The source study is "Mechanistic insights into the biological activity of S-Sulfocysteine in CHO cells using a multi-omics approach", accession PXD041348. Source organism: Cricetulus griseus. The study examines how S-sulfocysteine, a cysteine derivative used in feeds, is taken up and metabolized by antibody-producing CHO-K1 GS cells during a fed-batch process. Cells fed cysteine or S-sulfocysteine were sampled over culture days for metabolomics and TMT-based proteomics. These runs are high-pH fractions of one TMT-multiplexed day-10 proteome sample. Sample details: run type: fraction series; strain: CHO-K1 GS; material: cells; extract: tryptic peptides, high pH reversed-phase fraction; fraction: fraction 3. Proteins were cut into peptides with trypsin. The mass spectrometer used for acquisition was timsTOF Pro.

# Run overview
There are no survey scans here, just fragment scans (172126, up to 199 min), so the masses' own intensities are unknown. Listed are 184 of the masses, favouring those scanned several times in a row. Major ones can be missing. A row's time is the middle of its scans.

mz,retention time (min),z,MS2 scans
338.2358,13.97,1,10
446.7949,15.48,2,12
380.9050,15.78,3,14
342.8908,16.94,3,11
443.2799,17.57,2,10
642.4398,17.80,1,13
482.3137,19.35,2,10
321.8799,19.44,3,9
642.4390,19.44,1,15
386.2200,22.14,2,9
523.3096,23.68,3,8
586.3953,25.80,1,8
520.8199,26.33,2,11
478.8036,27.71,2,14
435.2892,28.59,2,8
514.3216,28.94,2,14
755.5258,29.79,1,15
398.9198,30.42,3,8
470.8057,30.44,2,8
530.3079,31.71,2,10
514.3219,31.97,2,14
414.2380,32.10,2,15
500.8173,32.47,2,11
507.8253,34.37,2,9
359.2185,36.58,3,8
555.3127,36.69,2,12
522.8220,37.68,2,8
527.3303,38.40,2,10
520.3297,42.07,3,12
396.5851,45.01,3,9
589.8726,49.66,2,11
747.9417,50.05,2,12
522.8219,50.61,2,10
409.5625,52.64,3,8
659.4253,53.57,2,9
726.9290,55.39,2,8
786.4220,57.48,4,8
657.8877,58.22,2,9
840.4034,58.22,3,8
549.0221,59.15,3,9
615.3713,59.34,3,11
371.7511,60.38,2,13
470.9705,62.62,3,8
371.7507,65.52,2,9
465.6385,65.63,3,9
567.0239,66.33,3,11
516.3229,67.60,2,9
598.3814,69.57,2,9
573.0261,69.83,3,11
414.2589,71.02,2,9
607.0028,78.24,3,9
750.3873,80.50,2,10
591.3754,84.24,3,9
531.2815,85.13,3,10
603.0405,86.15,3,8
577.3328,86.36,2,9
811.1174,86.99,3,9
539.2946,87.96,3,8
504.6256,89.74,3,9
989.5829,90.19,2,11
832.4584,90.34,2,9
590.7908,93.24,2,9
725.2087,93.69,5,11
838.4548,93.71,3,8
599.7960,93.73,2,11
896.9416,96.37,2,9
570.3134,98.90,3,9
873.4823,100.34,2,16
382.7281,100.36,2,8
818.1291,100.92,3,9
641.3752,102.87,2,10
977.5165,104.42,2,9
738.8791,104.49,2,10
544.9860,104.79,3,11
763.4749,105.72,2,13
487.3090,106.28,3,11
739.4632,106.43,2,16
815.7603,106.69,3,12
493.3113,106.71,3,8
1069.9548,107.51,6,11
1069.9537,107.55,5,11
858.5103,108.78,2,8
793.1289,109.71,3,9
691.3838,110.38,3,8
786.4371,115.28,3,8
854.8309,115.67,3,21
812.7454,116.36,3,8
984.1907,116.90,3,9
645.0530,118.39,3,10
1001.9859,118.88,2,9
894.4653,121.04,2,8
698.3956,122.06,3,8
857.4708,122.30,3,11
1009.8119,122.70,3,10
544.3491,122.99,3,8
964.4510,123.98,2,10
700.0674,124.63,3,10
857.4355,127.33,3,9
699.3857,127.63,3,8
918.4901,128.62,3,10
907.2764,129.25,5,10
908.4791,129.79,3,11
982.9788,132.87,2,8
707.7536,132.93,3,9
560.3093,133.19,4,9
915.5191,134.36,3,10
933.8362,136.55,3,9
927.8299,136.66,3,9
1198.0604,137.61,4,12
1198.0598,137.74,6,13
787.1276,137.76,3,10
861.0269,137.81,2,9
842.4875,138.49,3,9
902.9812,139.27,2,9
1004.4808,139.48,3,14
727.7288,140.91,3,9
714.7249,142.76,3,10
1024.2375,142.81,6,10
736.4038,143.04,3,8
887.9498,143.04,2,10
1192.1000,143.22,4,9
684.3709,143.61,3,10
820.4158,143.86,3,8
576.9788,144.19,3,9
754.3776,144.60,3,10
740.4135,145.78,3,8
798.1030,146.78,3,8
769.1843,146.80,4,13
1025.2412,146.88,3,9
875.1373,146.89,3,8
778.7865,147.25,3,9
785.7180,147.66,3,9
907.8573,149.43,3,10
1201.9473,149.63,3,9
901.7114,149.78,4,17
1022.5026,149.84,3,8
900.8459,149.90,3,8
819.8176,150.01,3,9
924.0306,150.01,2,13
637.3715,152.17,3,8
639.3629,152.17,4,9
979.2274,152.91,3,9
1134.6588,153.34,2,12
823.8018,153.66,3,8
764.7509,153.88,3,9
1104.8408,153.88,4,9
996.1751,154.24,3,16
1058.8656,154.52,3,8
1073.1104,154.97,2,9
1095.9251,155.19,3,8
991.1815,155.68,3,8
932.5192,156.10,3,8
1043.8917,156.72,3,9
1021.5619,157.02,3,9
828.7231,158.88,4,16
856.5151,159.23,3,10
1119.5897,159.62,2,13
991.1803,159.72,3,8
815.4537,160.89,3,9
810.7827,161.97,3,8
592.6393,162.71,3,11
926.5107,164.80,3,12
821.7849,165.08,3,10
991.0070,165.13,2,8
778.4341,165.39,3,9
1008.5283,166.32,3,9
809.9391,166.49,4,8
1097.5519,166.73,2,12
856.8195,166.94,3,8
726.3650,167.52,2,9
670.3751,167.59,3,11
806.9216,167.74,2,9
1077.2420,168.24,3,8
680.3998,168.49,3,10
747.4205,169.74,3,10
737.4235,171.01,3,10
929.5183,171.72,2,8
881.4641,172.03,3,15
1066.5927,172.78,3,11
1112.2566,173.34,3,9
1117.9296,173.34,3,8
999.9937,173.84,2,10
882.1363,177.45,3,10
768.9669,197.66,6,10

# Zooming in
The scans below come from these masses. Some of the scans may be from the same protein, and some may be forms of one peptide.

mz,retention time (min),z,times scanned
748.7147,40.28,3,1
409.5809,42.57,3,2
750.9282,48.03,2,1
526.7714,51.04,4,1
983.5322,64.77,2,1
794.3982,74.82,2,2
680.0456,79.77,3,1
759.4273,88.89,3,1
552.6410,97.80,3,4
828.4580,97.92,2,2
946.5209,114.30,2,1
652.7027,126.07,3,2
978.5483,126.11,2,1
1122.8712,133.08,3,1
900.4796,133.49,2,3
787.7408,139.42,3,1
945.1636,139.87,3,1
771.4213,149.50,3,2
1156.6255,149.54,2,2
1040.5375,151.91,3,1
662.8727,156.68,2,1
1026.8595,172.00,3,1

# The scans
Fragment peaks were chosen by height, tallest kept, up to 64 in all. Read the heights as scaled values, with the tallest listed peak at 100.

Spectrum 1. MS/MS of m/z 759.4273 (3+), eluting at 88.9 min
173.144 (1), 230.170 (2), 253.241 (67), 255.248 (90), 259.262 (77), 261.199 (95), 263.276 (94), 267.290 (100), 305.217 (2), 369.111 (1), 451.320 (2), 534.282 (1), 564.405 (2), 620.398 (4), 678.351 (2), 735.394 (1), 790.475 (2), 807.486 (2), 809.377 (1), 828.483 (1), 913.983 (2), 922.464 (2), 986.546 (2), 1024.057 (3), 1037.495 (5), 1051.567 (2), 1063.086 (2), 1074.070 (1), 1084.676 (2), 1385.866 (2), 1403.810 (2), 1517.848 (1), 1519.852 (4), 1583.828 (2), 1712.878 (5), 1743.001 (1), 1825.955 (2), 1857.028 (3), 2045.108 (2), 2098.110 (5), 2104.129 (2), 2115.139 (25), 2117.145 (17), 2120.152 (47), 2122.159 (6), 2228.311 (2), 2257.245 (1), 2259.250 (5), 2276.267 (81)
Peak assignments: {"y1": 451.32, "b2": 534.28, "y2": 564.41, "y5++": 620.40, "b8++": 735.39, "y4": 807.49, "b5": 809.38, "y9++": 828.48, "b6": 922.46, "b7": 1037.50, "b9": 1583.83, "b10": 1712.88, "y10": 1743.00, "b11": 1825.96, "y11": 1857.03, "prec": 2276.27}
Top candidate: (+304.21)-DNSGMIDK(+304.21)NELK(+304.21)
Estimated probability: 90%

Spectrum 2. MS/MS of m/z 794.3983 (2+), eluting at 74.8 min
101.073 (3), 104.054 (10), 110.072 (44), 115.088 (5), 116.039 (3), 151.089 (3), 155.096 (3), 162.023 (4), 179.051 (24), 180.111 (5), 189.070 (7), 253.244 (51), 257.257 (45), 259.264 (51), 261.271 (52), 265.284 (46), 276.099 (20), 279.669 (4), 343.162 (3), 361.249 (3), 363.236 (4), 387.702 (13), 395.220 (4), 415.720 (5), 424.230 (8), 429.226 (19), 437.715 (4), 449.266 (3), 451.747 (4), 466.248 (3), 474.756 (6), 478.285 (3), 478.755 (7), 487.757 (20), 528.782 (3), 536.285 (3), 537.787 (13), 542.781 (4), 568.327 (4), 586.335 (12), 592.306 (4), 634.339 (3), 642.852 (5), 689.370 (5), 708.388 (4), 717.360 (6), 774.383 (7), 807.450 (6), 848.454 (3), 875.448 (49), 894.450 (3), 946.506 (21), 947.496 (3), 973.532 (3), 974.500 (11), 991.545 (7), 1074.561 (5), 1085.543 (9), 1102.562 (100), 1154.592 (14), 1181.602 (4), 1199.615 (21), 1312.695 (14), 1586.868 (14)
Peak assignments: {"imm. M": 104.05, "imm. H": 110.07, "y1": 179.05, "internal MG": 189.07, "y2": 276.10, "b2": 449.27, "b7-H2O++": 478.76, "b7++": 487.76, "b8-H2O++": 542.78, "b3-H2O": 568.33, "b3": 586.34, "a4": 689.37, "b4": 717.36, "b5": 774.38, "b6": 875.45, "a7": 946.51, "b7": 974.50, "a8": 1074.56, "b8-NH3": 1085.54, "b8": 1102.56, "b9-H2O": 1181.60, "b9": 1199.62, "b10": 1312.70}
Top candidate: (+304.21)-GSHMGTVQPIPC(+57.02)
Estimated probability: 99%

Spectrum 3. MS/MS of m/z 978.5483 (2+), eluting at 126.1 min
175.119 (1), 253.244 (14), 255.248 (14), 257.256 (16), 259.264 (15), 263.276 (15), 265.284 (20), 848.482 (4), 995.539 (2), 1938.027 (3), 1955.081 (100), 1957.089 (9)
Peak assignments: {"y5": 848.48, "b6": 995.54}
Top candidate: (+304.21)-AELTFELPDNAK(+304.21)
Estimated probability: 60%

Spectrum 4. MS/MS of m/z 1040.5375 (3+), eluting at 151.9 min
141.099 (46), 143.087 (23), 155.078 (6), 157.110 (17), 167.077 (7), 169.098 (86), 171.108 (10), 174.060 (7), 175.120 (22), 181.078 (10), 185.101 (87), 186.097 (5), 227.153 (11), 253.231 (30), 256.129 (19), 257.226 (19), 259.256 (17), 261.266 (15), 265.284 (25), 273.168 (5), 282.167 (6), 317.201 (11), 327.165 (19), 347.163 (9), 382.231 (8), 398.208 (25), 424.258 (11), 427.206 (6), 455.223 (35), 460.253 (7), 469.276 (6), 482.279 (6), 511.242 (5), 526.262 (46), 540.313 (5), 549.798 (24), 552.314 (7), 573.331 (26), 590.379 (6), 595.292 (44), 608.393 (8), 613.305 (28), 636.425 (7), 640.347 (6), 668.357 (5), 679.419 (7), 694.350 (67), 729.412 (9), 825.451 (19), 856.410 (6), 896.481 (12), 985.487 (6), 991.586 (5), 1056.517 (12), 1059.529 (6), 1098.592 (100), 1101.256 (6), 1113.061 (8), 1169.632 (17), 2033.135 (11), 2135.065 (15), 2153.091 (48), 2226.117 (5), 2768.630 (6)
Peak assignments: {"y1-H2O": 157.11, "internal AP": 169.10, "y1": 175.12, "b3": 256.13, "b4": 327.17, "y3": 347.16, "b5": 398.21, "internal PALAA": 424.26, "b6": 455.22, "y4": 460.25, "b7": 526.26, "y11++": 549.80, "y5": 573.33, "b8-H2O": 595.29, "b8": 613.31, "y14-H2O++": 640.35, "b9-H2O": 694.35, "y7": 729.41, "b10": 825.45, "y20-H2O++": 856.41, "b11": 896.48, "y11": 1098.59, "y12": 1169.63, "y25-H2O": 2135.07, "y25": 2153.09}
Top candidate: (+42.01)-AAAAAGASVLAAPALAAGSSGSGGAAPGSQGVLIGDR
Estimated probability: 90%

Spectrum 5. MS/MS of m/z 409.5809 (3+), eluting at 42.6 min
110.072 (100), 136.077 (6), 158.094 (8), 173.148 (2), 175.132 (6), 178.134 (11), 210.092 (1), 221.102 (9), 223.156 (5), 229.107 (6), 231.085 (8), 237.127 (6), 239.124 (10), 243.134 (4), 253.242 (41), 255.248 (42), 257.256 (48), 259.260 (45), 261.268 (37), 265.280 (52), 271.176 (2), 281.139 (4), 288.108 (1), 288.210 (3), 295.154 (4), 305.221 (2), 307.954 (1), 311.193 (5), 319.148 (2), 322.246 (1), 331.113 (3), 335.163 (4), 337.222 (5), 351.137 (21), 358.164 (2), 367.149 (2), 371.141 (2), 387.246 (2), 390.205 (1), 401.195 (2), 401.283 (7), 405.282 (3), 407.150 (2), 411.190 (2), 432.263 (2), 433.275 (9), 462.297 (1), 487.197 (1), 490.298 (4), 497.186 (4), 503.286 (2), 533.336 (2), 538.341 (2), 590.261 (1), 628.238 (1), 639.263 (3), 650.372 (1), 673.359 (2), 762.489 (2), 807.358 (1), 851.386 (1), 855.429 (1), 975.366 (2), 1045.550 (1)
Peak assignments: {"imm. H": 110.07, "y1-NH3": 158.09, "y2-NH3": 271.18, "y3": 401.28, "a1": 405.28, "b1": 433.28, "a2": 462.30, "b2": 490.30, "a3": 533.34, "y4": 538.34}
Top candidate: (+304.21)-QGAQHLLR
Estimated probability: 85%

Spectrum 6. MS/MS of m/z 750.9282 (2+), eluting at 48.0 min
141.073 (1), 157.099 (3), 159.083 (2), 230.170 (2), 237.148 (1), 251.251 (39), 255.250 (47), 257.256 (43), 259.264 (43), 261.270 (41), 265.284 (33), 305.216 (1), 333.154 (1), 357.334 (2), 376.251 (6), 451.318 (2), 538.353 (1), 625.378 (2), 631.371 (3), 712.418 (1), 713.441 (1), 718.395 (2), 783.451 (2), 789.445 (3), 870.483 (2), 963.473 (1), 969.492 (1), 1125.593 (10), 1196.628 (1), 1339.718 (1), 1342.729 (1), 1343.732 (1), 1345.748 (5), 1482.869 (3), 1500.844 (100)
Peak assignments: {"tag ion": 305.22, "b1": 376.25, "y1": 451.32, "y2": 538.35, "y3": 625.38, "b4": 631.37, "y4": 712.42, "b5": 718.40, "y5": 783.45, "b6": 789.45, "y6": 870.48, "y9": 1125.59, "prec": 1500.84}
Top candidate: (+304.21)-APSASASSSK(+304.21)
Estimated probability: 90%

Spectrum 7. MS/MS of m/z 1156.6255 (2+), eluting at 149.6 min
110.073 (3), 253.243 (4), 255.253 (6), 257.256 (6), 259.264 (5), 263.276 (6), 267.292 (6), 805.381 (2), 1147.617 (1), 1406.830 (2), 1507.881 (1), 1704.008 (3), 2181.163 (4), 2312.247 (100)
Peak assignments: {"imm. H": 110.07, "y7": 805.38, "prec-H2O++": 1147.62, "b11": 1406.83, "b12": 1507.88, "b14": 1704.01, "b18": 2181.16, "prec": 2312.25}
Top candidate: (+304.21)-DLGPTLLVHGVTPVTC(+57.02)TDL
Estimated probability: 60%

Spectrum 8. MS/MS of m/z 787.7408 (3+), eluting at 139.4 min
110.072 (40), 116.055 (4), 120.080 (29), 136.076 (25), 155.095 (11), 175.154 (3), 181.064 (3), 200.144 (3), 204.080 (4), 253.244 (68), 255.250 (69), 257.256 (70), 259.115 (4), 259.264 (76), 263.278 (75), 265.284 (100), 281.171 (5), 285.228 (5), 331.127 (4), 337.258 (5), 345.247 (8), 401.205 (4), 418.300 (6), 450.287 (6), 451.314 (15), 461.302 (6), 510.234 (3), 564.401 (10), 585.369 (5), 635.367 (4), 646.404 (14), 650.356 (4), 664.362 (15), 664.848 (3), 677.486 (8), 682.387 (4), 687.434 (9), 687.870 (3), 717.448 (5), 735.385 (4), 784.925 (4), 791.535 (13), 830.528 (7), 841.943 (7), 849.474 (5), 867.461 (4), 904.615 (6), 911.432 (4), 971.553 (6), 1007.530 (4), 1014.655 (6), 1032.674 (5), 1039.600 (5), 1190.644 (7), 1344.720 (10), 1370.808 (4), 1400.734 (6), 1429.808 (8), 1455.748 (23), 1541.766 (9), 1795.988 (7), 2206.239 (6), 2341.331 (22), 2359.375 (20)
Peak assignments: none made
Top candidate: no reliable match
A peptide near this m/z would explain some peaks: (+304.21)-LVEALC(+57.02)AEHQINLIK(+304.21) (3+), giving y2 564.40, y3 677.49, b4 717.45, y4 791.54, b5 830.53, y5 904.62, y6 1032.67, b8 1190.64

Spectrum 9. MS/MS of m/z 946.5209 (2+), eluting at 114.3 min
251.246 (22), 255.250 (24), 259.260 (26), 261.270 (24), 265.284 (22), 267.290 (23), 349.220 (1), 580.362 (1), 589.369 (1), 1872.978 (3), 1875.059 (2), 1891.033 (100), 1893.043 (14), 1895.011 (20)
Peak assignments: {"y2": 580.36, "b3": 589.37}
Top candidate: (+304.21)-GVQGFQDYIEK(+304.21)
Estimated probability: 60%

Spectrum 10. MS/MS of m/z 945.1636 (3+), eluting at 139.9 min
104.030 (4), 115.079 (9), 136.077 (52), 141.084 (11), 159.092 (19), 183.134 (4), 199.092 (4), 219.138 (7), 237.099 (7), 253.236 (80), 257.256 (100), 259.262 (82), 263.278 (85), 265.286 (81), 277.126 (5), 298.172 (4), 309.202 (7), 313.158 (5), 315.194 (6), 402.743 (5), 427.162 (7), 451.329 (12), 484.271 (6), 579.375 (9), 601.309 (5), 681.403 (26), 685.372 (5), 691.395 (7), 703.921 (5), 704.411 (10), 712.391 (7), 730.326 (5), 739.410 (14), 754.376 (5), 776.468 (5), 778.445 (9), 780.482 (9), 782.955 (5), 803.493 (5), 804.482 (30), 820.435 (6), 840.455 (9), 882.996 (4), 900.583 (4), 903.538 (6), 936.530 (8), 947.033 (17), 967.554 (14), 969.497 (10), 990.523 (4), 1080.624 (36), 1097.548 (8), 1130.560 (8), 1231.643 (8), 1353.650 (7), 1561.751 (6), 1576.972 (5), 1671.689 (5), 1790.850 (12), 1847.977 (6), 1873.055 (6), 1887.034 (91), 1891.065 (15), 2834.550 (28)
Peak assignments: {"imm. Y": 136.08, "y2": 579.38, "b4": 691.40, "y3": 739.41, "b5": 804.48, "y4": 840.46, "b6": 967.55, "y5": 969.50, "b7": 1080.62, "y6": 1097.55, "b14-NH3": 1847.98}
Top candidate: (+304.21)-SLGELYILNVNDTQETC(+57.02)QK(+304.21)
Estimated probability: 99%

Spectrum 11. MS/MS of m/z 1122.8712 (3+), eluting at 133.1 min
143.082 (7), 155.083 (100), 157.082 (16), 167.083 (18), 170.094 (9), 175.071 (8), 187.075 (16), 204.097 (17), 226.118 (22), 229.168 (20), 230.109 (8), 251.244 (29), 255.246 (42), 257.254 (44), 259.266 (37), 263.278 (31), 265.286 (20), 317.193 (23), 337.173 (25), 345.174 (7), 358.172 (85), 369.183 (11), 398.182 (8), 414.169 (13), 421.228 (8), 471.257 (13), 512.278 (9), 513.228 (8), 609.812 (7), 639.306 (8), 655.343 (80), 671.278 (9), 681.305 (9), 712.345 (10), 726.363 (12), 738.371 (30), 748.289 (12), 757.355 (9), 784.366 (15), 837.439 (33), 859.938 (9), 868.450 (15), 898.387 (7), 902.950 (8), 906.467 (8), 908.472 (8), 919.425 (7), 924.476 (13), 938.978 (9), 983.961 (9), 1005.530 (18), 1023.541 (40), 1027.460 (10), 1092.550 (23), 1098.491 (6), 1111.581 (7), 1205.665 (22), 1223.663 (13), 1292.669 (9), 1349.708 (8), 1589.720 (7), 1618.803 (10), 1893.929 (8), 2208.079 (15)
Peak assignments: {"internal AA": 143.08, "internal SS": 175.07, "y2-NH3": 187.08, "y2": 204.10, "internal PGA": 226.12, "internal SLSG": 345.17, "y4": 358.17, "y5": 471.26, "b3": 639.31, "y7": 655.34, "b4": 738.37, "b5": 837.44, "b6-H2O": 906.47, "b6": 924.48, "b7-H2O": 1005.53, "b7": 1023.54, "y11-NH3": 1027.46, "b8-H2O": 1092.55, "b9-H2O": 1205.67, "b9": 1223.66, "b10-H2O": 1292.67, "b11-H2O": 1349.71, "b14-H2O": 1618.80, "b17": 1893.93, "b21-H2O": 2208.08}
Top candidate: (+304.21)-C(+57.02)SSVVSVSLSGPGDVSAASSSPC(+57.02)ASAPSLPGAN
Estimated probability: 90%

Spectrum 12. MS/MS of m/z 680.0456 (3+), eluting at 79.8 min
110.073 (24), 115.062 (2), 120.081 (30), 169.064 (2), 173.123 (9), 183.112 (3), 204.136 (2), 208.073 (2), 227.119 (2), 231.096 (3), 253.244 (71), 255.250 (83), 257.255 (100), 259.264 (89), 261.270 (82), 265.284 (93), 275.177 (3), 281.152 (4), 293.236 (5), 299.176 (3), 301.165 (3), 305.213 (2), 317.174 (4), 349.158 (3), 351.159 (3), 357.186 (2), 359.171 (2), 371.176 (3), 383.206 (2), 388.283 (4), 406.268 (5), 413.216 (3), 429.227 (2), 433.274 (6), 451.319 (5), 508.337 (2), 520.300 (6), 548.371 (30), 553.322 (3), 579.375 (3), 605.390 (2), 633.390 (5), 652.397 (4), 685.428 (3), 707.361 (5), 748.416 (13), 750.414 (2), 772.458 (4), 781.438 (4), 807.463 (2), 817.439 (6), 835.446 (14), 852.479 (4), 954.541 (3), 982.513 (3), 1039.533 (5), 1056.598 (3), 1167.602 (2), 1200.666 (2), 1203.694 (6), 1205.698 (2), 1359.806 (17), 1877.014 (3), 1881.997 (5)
Peak assignments: {"imm. H": 110.07, "imm. F": 120.08, "tag ion": 305.21, "b1": 433.27, "y1": 451.32, "b2": 520.30, "y2": 548.37, "a3": 605.39, "b3": 633.39, "y3": 685.43, "b4": 748.42, "y4": 772.46, "b5-H2O": 817.44, "b5": 835.45, "b6": 982.51, "b7": 1039.53, "y7": 1056.60, "b8": 1167.60, "y8": 1203.69}
Top candidate: (+304.21)-QSIDSFGQVSHPK(+304.21)
Estimated probability: 99%
Probable second peptide in the scan: (+304.21)-TFVEAGK(+304.21) (2+), giving y2 508.34, y3 579.38, b3 652.40, b4 781.44, b5 852.48

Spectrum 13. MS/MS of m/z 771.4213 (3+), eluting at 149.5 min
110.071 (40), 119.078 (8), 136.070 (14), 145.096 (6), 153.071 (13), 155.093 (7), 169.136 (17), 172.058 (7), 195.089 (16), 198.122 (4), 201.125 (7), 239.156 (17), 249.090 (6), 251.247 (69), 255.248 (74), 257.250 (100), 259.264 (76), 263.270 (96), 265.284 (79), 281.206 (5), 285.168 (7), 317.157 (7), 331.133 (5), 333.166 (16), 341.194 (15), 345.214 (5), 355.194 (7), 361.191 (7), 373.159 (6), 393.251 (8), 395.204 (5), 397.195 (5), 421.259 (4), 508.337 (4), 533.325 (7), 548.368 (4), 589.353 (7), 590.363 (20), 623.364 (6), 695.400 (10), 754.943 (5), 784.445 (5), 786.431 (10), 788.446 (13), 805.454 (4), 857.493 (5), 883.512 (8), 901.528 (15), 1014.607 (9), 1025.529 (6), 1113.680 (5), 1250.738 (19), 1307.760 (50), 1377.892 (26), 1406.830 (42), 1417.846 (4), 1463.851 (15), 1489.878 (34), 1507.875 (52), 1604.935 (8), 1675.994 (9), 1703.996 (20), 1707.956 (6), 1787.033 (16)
Peak assignments: {"imm. H": 110.07, "internal GVTP": 355.19, "internal HGVT": 395.20, "b2": 533.33, "b5": 788.45, "b6-H2O": 883.51, "b6": 901.53, "b7": 1014.61, "b8": 1113.68, "b9": 1250.74, "b10": 1307.76, "b11": 1406.83, "b12-H2O": 1489.88, "b12": 1507.88, "b13": 1604.94, "a14": 1675.99, "b14": 1704.00, "b15-H2O": 1787.03}
Top candidate: (+304.21)-DLGPTLLVHGVTPVTC(+57.02)TDL
Estimated probability: 99%

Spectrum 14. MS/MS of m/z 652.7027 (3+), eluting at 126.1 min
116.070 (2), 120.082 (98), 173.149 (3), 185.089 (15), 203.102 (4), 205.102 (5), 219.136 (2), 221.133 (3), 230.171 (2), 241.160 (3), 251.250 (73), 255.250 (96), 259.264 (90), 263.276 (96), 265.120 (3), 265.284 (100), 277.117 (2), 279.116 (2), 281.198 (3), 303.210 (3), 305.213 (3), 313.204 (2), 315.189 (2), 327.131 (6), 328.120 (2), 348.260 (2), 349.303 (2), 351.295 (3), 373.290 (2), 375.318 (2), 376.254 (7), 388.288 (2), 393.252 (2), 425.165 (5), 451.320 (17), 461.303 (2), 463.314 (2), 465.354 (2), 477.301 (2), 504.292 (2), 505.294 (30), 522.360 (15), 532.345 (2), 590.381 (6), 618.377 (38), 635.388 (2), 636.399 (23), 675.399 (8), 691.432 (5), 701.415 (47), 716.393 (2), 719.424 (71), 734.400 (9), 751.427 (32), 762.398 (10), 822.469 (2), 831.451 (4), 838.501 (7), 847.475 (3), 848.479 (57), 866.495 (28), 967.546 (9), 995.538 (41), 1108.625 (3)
Peak assignments: {"imm. F": 120.08, "internal FE": 277.12, "tag ion": 305.21, "internal PDN": 327.13, "a1": 348.26, "b1": 376.25, "y1": 451.32, "a2": 477.30, "b2": 505.29, "y2": 522.36, "a3": 590.38, "b3": 618.38, "y3": 636.40, "a4": 691.43, "b4-H2O": 701.42, "b4": 719.42, "y4-NH3": 734.40, "y4": 751.43, "y5-NH3": 831.45, "a5": 838.50, "y5": 848.48, "b5": 866.50, "a6": 967.55, "b6": 995.54, "b7": 1108.63}
Top candidate: (+304.21)-AELTFELPDNAK(+304.21)
Estimated probability: 99%

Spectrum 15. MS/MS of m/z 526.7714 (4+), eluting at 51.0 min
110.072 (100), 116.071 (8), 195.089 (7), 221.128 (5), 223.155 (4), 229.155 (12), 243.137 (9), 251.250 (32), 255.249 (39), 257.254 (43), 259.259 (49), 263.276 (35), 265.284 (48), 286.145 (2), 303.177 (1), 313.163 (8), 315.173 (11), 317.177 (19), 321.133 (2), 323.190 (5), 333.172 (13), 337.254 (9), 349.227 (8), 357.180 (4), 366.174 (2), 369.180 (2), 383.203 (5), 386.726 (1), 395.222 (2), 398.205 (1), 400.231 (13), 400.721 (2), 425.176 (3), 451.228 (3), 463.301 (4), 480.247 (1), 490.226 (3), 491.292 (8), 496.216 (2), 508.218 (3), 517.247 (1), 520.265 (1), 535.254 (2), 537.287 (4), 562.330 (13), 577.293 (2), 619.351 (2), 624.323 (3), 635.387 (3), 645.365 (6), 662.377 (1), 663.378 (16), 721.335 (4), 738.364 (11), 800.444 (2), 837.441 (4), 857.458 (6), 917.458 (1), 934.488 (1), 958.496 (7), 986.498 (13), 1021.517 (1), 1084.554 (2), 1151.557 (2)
Peak assignments: {"imm. H": 110.07, "y2": 303.18, "y3-NH3": 383.20, "internal SPVN": 398.21, "y3": 400.23, "b4++": 400.72, "internal THGE": 425.18, "a1": 463.30, "b1": 491.29, "y4-NH3": 520.27, "y4": 537.29, "b2": 562.33, "y5": 624.32, "a3": 635.39, "b3-H2O": 645.37, "b3": 663.38, "y6-NH3": 721.34, "y6": 738.36, "b4": 800.44, "y7": 837.44, "b5": 857.46, "y8-NH3": 917.46, "y8": 934.49, "b6": 986.50, "y9": 1021.52}
Top candidate: (+304.21)-WATHGEPSPVNSHPQR
Estimated probability: 99%

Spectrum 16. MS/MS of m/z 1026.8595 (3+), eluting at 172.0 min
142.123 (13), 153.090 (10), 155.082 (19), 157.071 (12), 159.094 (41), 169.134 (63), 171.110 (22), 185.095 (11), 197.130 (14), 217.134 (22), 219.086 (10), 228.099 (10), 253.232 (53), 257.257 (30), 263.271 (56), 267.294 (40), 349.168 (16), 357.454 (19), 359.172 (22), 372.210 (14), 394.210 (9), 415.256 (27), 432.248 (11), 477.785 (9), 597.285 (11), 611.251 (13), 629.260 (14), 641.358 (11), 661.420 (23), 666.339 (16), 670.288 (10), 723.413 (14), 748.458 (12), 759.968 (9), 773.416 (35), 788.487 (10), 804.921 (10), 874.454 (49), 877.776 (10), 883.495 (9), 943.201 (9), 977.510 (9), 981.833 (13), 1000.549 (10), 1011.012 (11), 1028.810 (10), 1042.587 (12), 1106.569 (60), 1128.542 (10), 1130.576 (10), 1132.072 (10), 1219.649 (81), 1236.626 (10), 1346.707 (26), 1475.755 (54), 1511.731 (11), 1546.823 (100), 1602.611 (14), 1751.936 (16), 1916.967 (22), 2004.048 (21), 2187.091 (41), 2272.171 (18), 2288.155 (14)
Peak assignments: {"imm. W": 159.09, "internal PFN": 359.17, "y4": 415.26, "b4": 661.42, "b5": 748.46, "y7": 773.42, "y8": 874.45, "b7": 977.51, "b8": 1106.57, "b9": 1219.65, "b11": 1475.76, "b12": 1546.82, "b18-H2O": 2187.09, "b19-H2O": 2288.16}
Top candidate: (+304.21)-SGVISDNELQQALSNGTWTPFNPVTV
Estimated probability: 90%

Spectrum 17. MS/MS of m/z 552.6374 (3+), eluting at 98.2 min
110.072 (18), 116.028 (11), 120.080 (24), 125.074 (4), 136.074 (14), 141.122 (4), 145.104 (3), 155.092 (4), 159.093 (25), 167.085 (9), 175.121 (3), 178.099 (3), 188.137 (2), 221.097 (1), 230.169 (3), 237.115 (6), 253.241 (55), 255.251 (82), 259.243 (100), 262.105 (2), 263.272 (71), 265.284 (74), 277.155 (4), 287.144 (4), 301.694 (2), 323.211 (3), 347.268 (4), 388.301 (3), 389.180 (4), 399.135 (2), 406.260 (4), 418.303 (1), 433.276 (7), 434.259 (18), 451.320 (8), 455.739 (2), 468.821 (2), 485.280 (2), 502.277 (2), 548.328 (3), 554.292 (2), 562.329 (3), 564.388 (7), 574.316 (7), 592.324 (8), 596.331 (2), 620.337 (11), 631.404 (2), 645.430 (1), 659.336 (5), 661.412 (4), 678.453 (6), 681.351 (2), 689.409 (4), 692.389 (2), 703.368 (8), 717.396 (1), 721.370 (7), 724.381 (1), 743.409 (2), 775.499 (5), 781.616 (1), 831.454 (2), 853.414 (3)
Peak assignments: {"imm. W": 159.09, "a1": 406.26, "b1": 434.26, "y1": 451.32, "b2": 620.34, "y3-NH3": 661.41, "y3": 678.45, "b3-H2O": 703.37, "y4": 775.50}
Top candidate: (+304.21)-EWTC(+57.02)PNLK(+304.21)
Estimated probability: 90%

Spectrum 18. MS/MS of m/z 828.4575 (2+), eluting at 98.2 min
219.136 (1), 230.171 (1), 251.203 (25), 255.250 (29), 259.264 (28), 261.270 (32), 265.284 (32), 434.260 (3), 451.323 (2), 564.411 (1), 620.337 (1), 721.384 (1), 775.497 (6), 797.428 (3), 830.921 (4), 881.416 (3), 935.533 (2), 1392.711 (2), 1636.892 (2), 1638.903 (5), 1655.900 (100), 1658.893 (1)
Same neutral mass as scan 17, at another charge and at about the same time. The peaks in common include scan 17's b1, b2, y1 and y4.
Peak assignments: {"b1": 434.26, "y1": 451.32, "y2": 564.41, "b2": 620.34, "b3": 721.38, "y4": 775.50, "b4": 881.42, "y5": 935.53, "prec": 1655.90}
Top candidate: (+304.21)-EWTC(+57.02)PNLK(+304.21)
Estimated probability: 90%

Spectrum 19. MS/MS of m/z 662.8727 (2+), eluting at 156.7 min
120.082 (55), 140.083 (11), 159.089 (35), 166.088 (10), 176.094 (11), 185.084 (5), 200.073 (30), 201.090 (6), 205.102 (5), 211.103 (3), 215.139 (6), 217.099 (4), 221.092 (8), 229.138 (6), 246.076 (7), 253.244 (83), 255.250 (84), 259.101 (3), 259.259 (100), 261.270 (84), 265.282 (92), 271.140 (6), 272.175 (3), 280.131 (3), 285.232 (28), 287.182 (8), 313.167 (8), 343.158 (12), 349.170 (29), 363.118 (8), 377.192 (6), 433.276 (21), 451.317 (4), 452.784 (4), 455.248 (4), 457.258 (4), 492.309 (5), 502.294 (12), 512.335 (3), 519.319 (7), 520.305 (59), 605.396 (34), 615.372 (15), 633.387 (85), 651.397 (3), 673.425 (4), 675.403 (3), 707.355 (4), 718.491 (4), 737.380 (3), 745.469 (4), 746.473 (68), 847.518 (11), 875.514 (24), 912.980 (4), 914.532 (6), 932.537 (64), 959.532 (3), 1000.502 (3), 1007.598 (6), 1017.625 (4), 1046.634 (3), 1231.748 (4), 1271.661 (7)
Peak assignments: {"imm. F": 120.08, "y1": 166.09, "y2": 280.13, "b1": 433.28, "a2": 492.31, "b2-H2O": 502.29, "b2": 520.31, "a3": 605.40, "b3-H2O": 615.37, "b3": 633.39, "b4": 746.47, "a5": 847.52, "b5": 875.51, "b6-H2O": 914.53, "b6": 932.54}
Top candidate: (+304.21)-QSILEGLNF
Estimated probability: 99%

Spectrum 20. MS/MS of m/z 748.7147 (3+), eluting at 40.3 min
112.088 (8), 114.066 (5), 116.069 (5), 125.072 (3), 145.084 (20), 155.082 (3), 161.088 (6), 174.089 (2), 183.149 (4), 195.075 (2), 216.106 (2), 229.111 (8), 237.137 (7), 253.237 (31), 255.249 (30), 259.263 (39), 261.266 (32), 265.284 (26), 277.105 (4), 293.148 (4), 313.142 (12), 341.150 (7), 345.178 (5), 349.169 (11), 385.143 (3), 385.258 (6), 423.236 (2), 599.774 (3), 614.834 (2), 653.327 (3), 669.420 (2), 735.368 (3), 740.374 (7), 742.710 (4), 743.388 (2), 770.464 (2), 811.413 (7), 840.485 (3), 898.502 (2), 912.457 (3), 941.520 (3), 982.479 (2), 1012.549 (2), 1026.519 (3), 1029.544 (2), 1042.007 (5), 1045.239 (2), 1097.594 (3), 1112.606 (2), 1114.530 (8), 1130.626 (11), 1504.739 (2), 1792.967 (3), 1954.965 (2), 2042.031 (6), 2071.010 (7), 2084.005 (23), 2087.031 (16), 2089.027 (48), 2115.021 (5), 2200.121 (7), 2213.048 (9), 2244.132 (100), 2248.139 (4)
Peak assignments: {"imm. R-NH3": 112.09, "y3": 385.26, "y5": 669.42, "b5": 740.37, "prec-H2O+++": 742.71, "y6": 770.46, "b6": 811.41, "y7-NH3": 840.49, "b7": 912.46, "y8-NH3": 941.52, "y9-NH3": 1012.55, "b18-H2O++": 1026.52, "y10-H2O": 1112.61, "b9": 1114.53, "y10": 1130.63, "prec": 2244.13}
Top candidate: (+304.21)-SSSSSATSDTATSTQRPLR
Estimated probability: 90%

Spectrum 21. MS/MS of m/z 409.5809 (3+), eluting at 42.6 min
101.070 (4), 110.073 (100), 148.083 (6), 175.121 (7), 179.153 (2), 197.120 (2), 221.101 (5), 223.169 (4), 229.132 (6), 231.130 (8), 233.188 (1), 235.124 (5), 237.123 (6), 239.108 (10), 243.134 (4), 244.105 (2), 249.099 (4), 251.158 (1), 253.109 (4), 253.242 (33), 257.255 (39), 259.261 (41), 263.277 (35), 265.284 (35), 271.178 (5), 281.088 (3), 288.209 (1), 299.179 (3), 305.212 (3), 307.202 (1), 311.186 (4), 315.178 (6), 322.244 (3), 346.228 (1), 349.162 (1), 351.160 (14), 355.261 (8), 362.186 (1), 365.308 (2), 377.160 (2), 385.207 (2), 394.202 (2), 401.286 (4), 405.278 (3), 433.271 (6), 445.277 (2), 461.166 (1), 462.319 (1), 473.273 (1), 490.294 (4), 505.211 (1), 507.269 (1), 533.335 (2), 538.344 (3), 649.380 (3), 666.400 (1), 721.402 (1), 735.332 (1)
The same precursor as scan 5 and at about the same time. Shared peaks include scan 5's b1, b2, y3 and y4.
Peak assignments: {"imm. Q": 101.07, "imm. H": 110.07, "y1": 175.12, "y2-NH3": 271.18, "tag ion": 305.21, "y3": 401.29, "a1": 405.28, "b1": 433.27, "b2-NH3": 473.27, "b2": 490.29, "a3": 533.34, "y4": 538.34, "y5-NH3": 649.38, "y5": 666.40}
Top candidate: (+304.21)-QGAQHLLR
Estimated probability: 99%

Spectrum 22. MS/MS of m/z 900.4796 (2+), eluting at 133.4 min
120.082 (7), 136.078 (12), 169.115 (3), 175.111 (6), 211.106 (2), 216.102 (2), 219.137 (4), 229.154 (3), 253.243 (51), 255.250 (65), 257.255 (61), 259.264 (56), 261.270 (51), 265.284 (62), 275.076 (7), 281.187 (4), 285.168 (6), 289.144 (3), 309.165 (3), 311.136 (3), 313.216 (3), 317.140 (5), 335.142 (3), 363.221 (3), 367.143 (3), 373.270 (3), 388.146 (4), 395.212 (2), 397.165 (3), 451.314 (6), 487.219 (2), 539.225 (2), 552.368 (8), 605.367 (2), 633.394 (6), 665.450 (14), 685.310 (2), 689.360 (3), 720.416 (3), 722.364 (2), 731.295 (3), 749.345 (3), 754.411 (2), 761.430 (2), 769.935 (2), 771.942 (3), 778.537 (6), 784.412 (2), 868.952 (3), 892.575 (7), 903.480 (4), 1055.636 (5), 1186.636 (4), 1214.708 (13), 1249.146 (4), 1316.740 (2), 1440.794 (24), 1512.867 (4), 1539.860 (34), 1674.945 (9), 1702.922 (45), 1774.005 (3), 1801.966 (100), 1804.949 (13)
Peak assignments: none made
Top candidate: no reliable match

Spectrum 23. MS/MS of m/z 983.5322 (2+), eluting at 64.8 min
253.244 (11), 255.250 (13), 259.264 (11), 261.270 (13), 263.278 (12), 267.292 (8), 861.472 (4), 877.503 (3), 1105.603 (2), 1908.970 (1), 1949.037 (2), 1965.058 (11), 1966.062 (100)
Peak assignments: {"b6": 861.47, "y6": 877.50, "y8": 1105.60, "prec": 1966.06}
Top candidate: (+304.21)-SQGGVQPMPSQGGK(+304.21)
Estimated probability: 60%

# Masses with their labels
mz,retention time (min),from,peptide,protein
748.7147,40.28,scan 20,(+304.21)-SSSSSATSDTATSTQRPLR,Rbm15
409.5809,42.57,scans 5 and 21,(+304.21)-QGAQHLLR,Slc12a9
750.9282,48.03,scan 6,(+304.21)-APSASASSSK(+304.21),Rbm15
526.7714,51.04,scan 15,(+304.21)-WATHGEPSPVNSHPQR,glutamine--fructose-6-phosphate transaminase (isomerizing) (A0A9J7H752)
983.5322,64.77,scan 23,(+304.21)-SQGGVQPMPSQGGK(+304.21) (uncertain),"Fam120a, if the peptide is right"
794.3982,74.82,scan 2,(+304.21)-GSHMGTVQPIPC(+57.02),Fam120a
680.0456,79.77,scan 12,(+304.21)-QSIDSFGQVSHPK(+304.21),Spats2
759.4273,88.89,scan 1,(+304.21)-DNSGMIDK(+304.21)NELK(+304.21),Pdcd6
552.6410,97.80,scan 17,(+304.21)-EWTC(+57.02)PNLK(+304.21),Fam120a
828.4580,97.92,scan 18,(+304.21)-EWTC(+57.02)PNLK(+304.21),Fam120a
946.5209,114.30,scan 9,(+304.21)-GVQGFQDYIEK(+304.21) (uncertain),"Fam120a, if the peptide is right"
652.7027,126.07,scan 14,(+304.21)-AELTFELPDNAK(+304.21),Tmed3
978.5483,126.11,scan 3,(+304.21)-AELTFELPDNAK(+304.21) (uncertain),"Tmed3, if the peptide is right"
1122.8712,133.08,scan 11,(+304.21)-C(+57.02)SSVVSVSLSGPGDVSAASSSPC(+57.02)ASAPSLPGAN,Spats2
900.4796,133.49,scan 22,no label,-
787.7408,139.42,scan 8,no label,-
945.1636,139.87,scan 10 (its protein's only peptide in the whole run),(+304.21)-SLGELYILNVNDTQETC(+57.02)QK(+304.21),WD repeat-containing protein 59 (G3I375) (rests on one peptide)
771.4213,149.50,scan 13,(+304.21)-DLGPTLLVHGVTPVTC(+57.02)TDL,Slc12a9
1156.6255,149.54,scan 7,(+304.21)-DLGPTLLVHGVTPVTC(+57.02)TDL (uncertain),"Slc12a9, if the peptide is right"
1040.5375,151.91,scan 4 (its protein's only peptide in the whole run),(+42.01)-AAAAAGASVLAAPALAAGSSGSGGAAPGSQGVLIGDR,Ccnl2 (rests on one peptide)
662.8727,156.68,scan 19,(+304.21)-QSILEGLNF,Fam120a
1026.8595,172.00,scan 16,(+304.21)-SGVISDNELQQALSNGTWTPFNPVTV,Pdcd6

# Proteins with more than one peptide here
- Scans 1 and 16: 2 peptides of Programmed cell death protein 6 (Pdcd6, A0A8C2LMF5). These scans cover residues 40-65 and 105-116 of its 191 residues.
- Scans 2, 17, 18 and 19: 3 peptides of Constitutive coactivator of PPAR-gamma-like protein 1 isoform X4 (Fam120a, A0A9J7FT24). These scans cover residues 518-529, 664-671 and 838-846 of its 1119 residues. Scans 9 and 23 may belong here too.
- Scans 5, 13 and 21: 2 peptides of Solute carrier family 12 member 9 (Slc12a9, A0A8C2QDJ9). These scans cover residues 608-615 and 896-914 of its 914 residues. Scan 7 may belong here too.
- Scans 6 and 20: 2 peptides of RNA-binding protein 15 (Rbm15, A0A8C2L987). These scans cover residues 752-761 and 870-888 of its 960 residues.
- Scans 11 and 12: 2 peptides of Spermatogenesis associated, serine-rich 2 (Spats2, A0A8C2LTY8). These scans cover residues 363-375 and 384-416 of its 545 residues.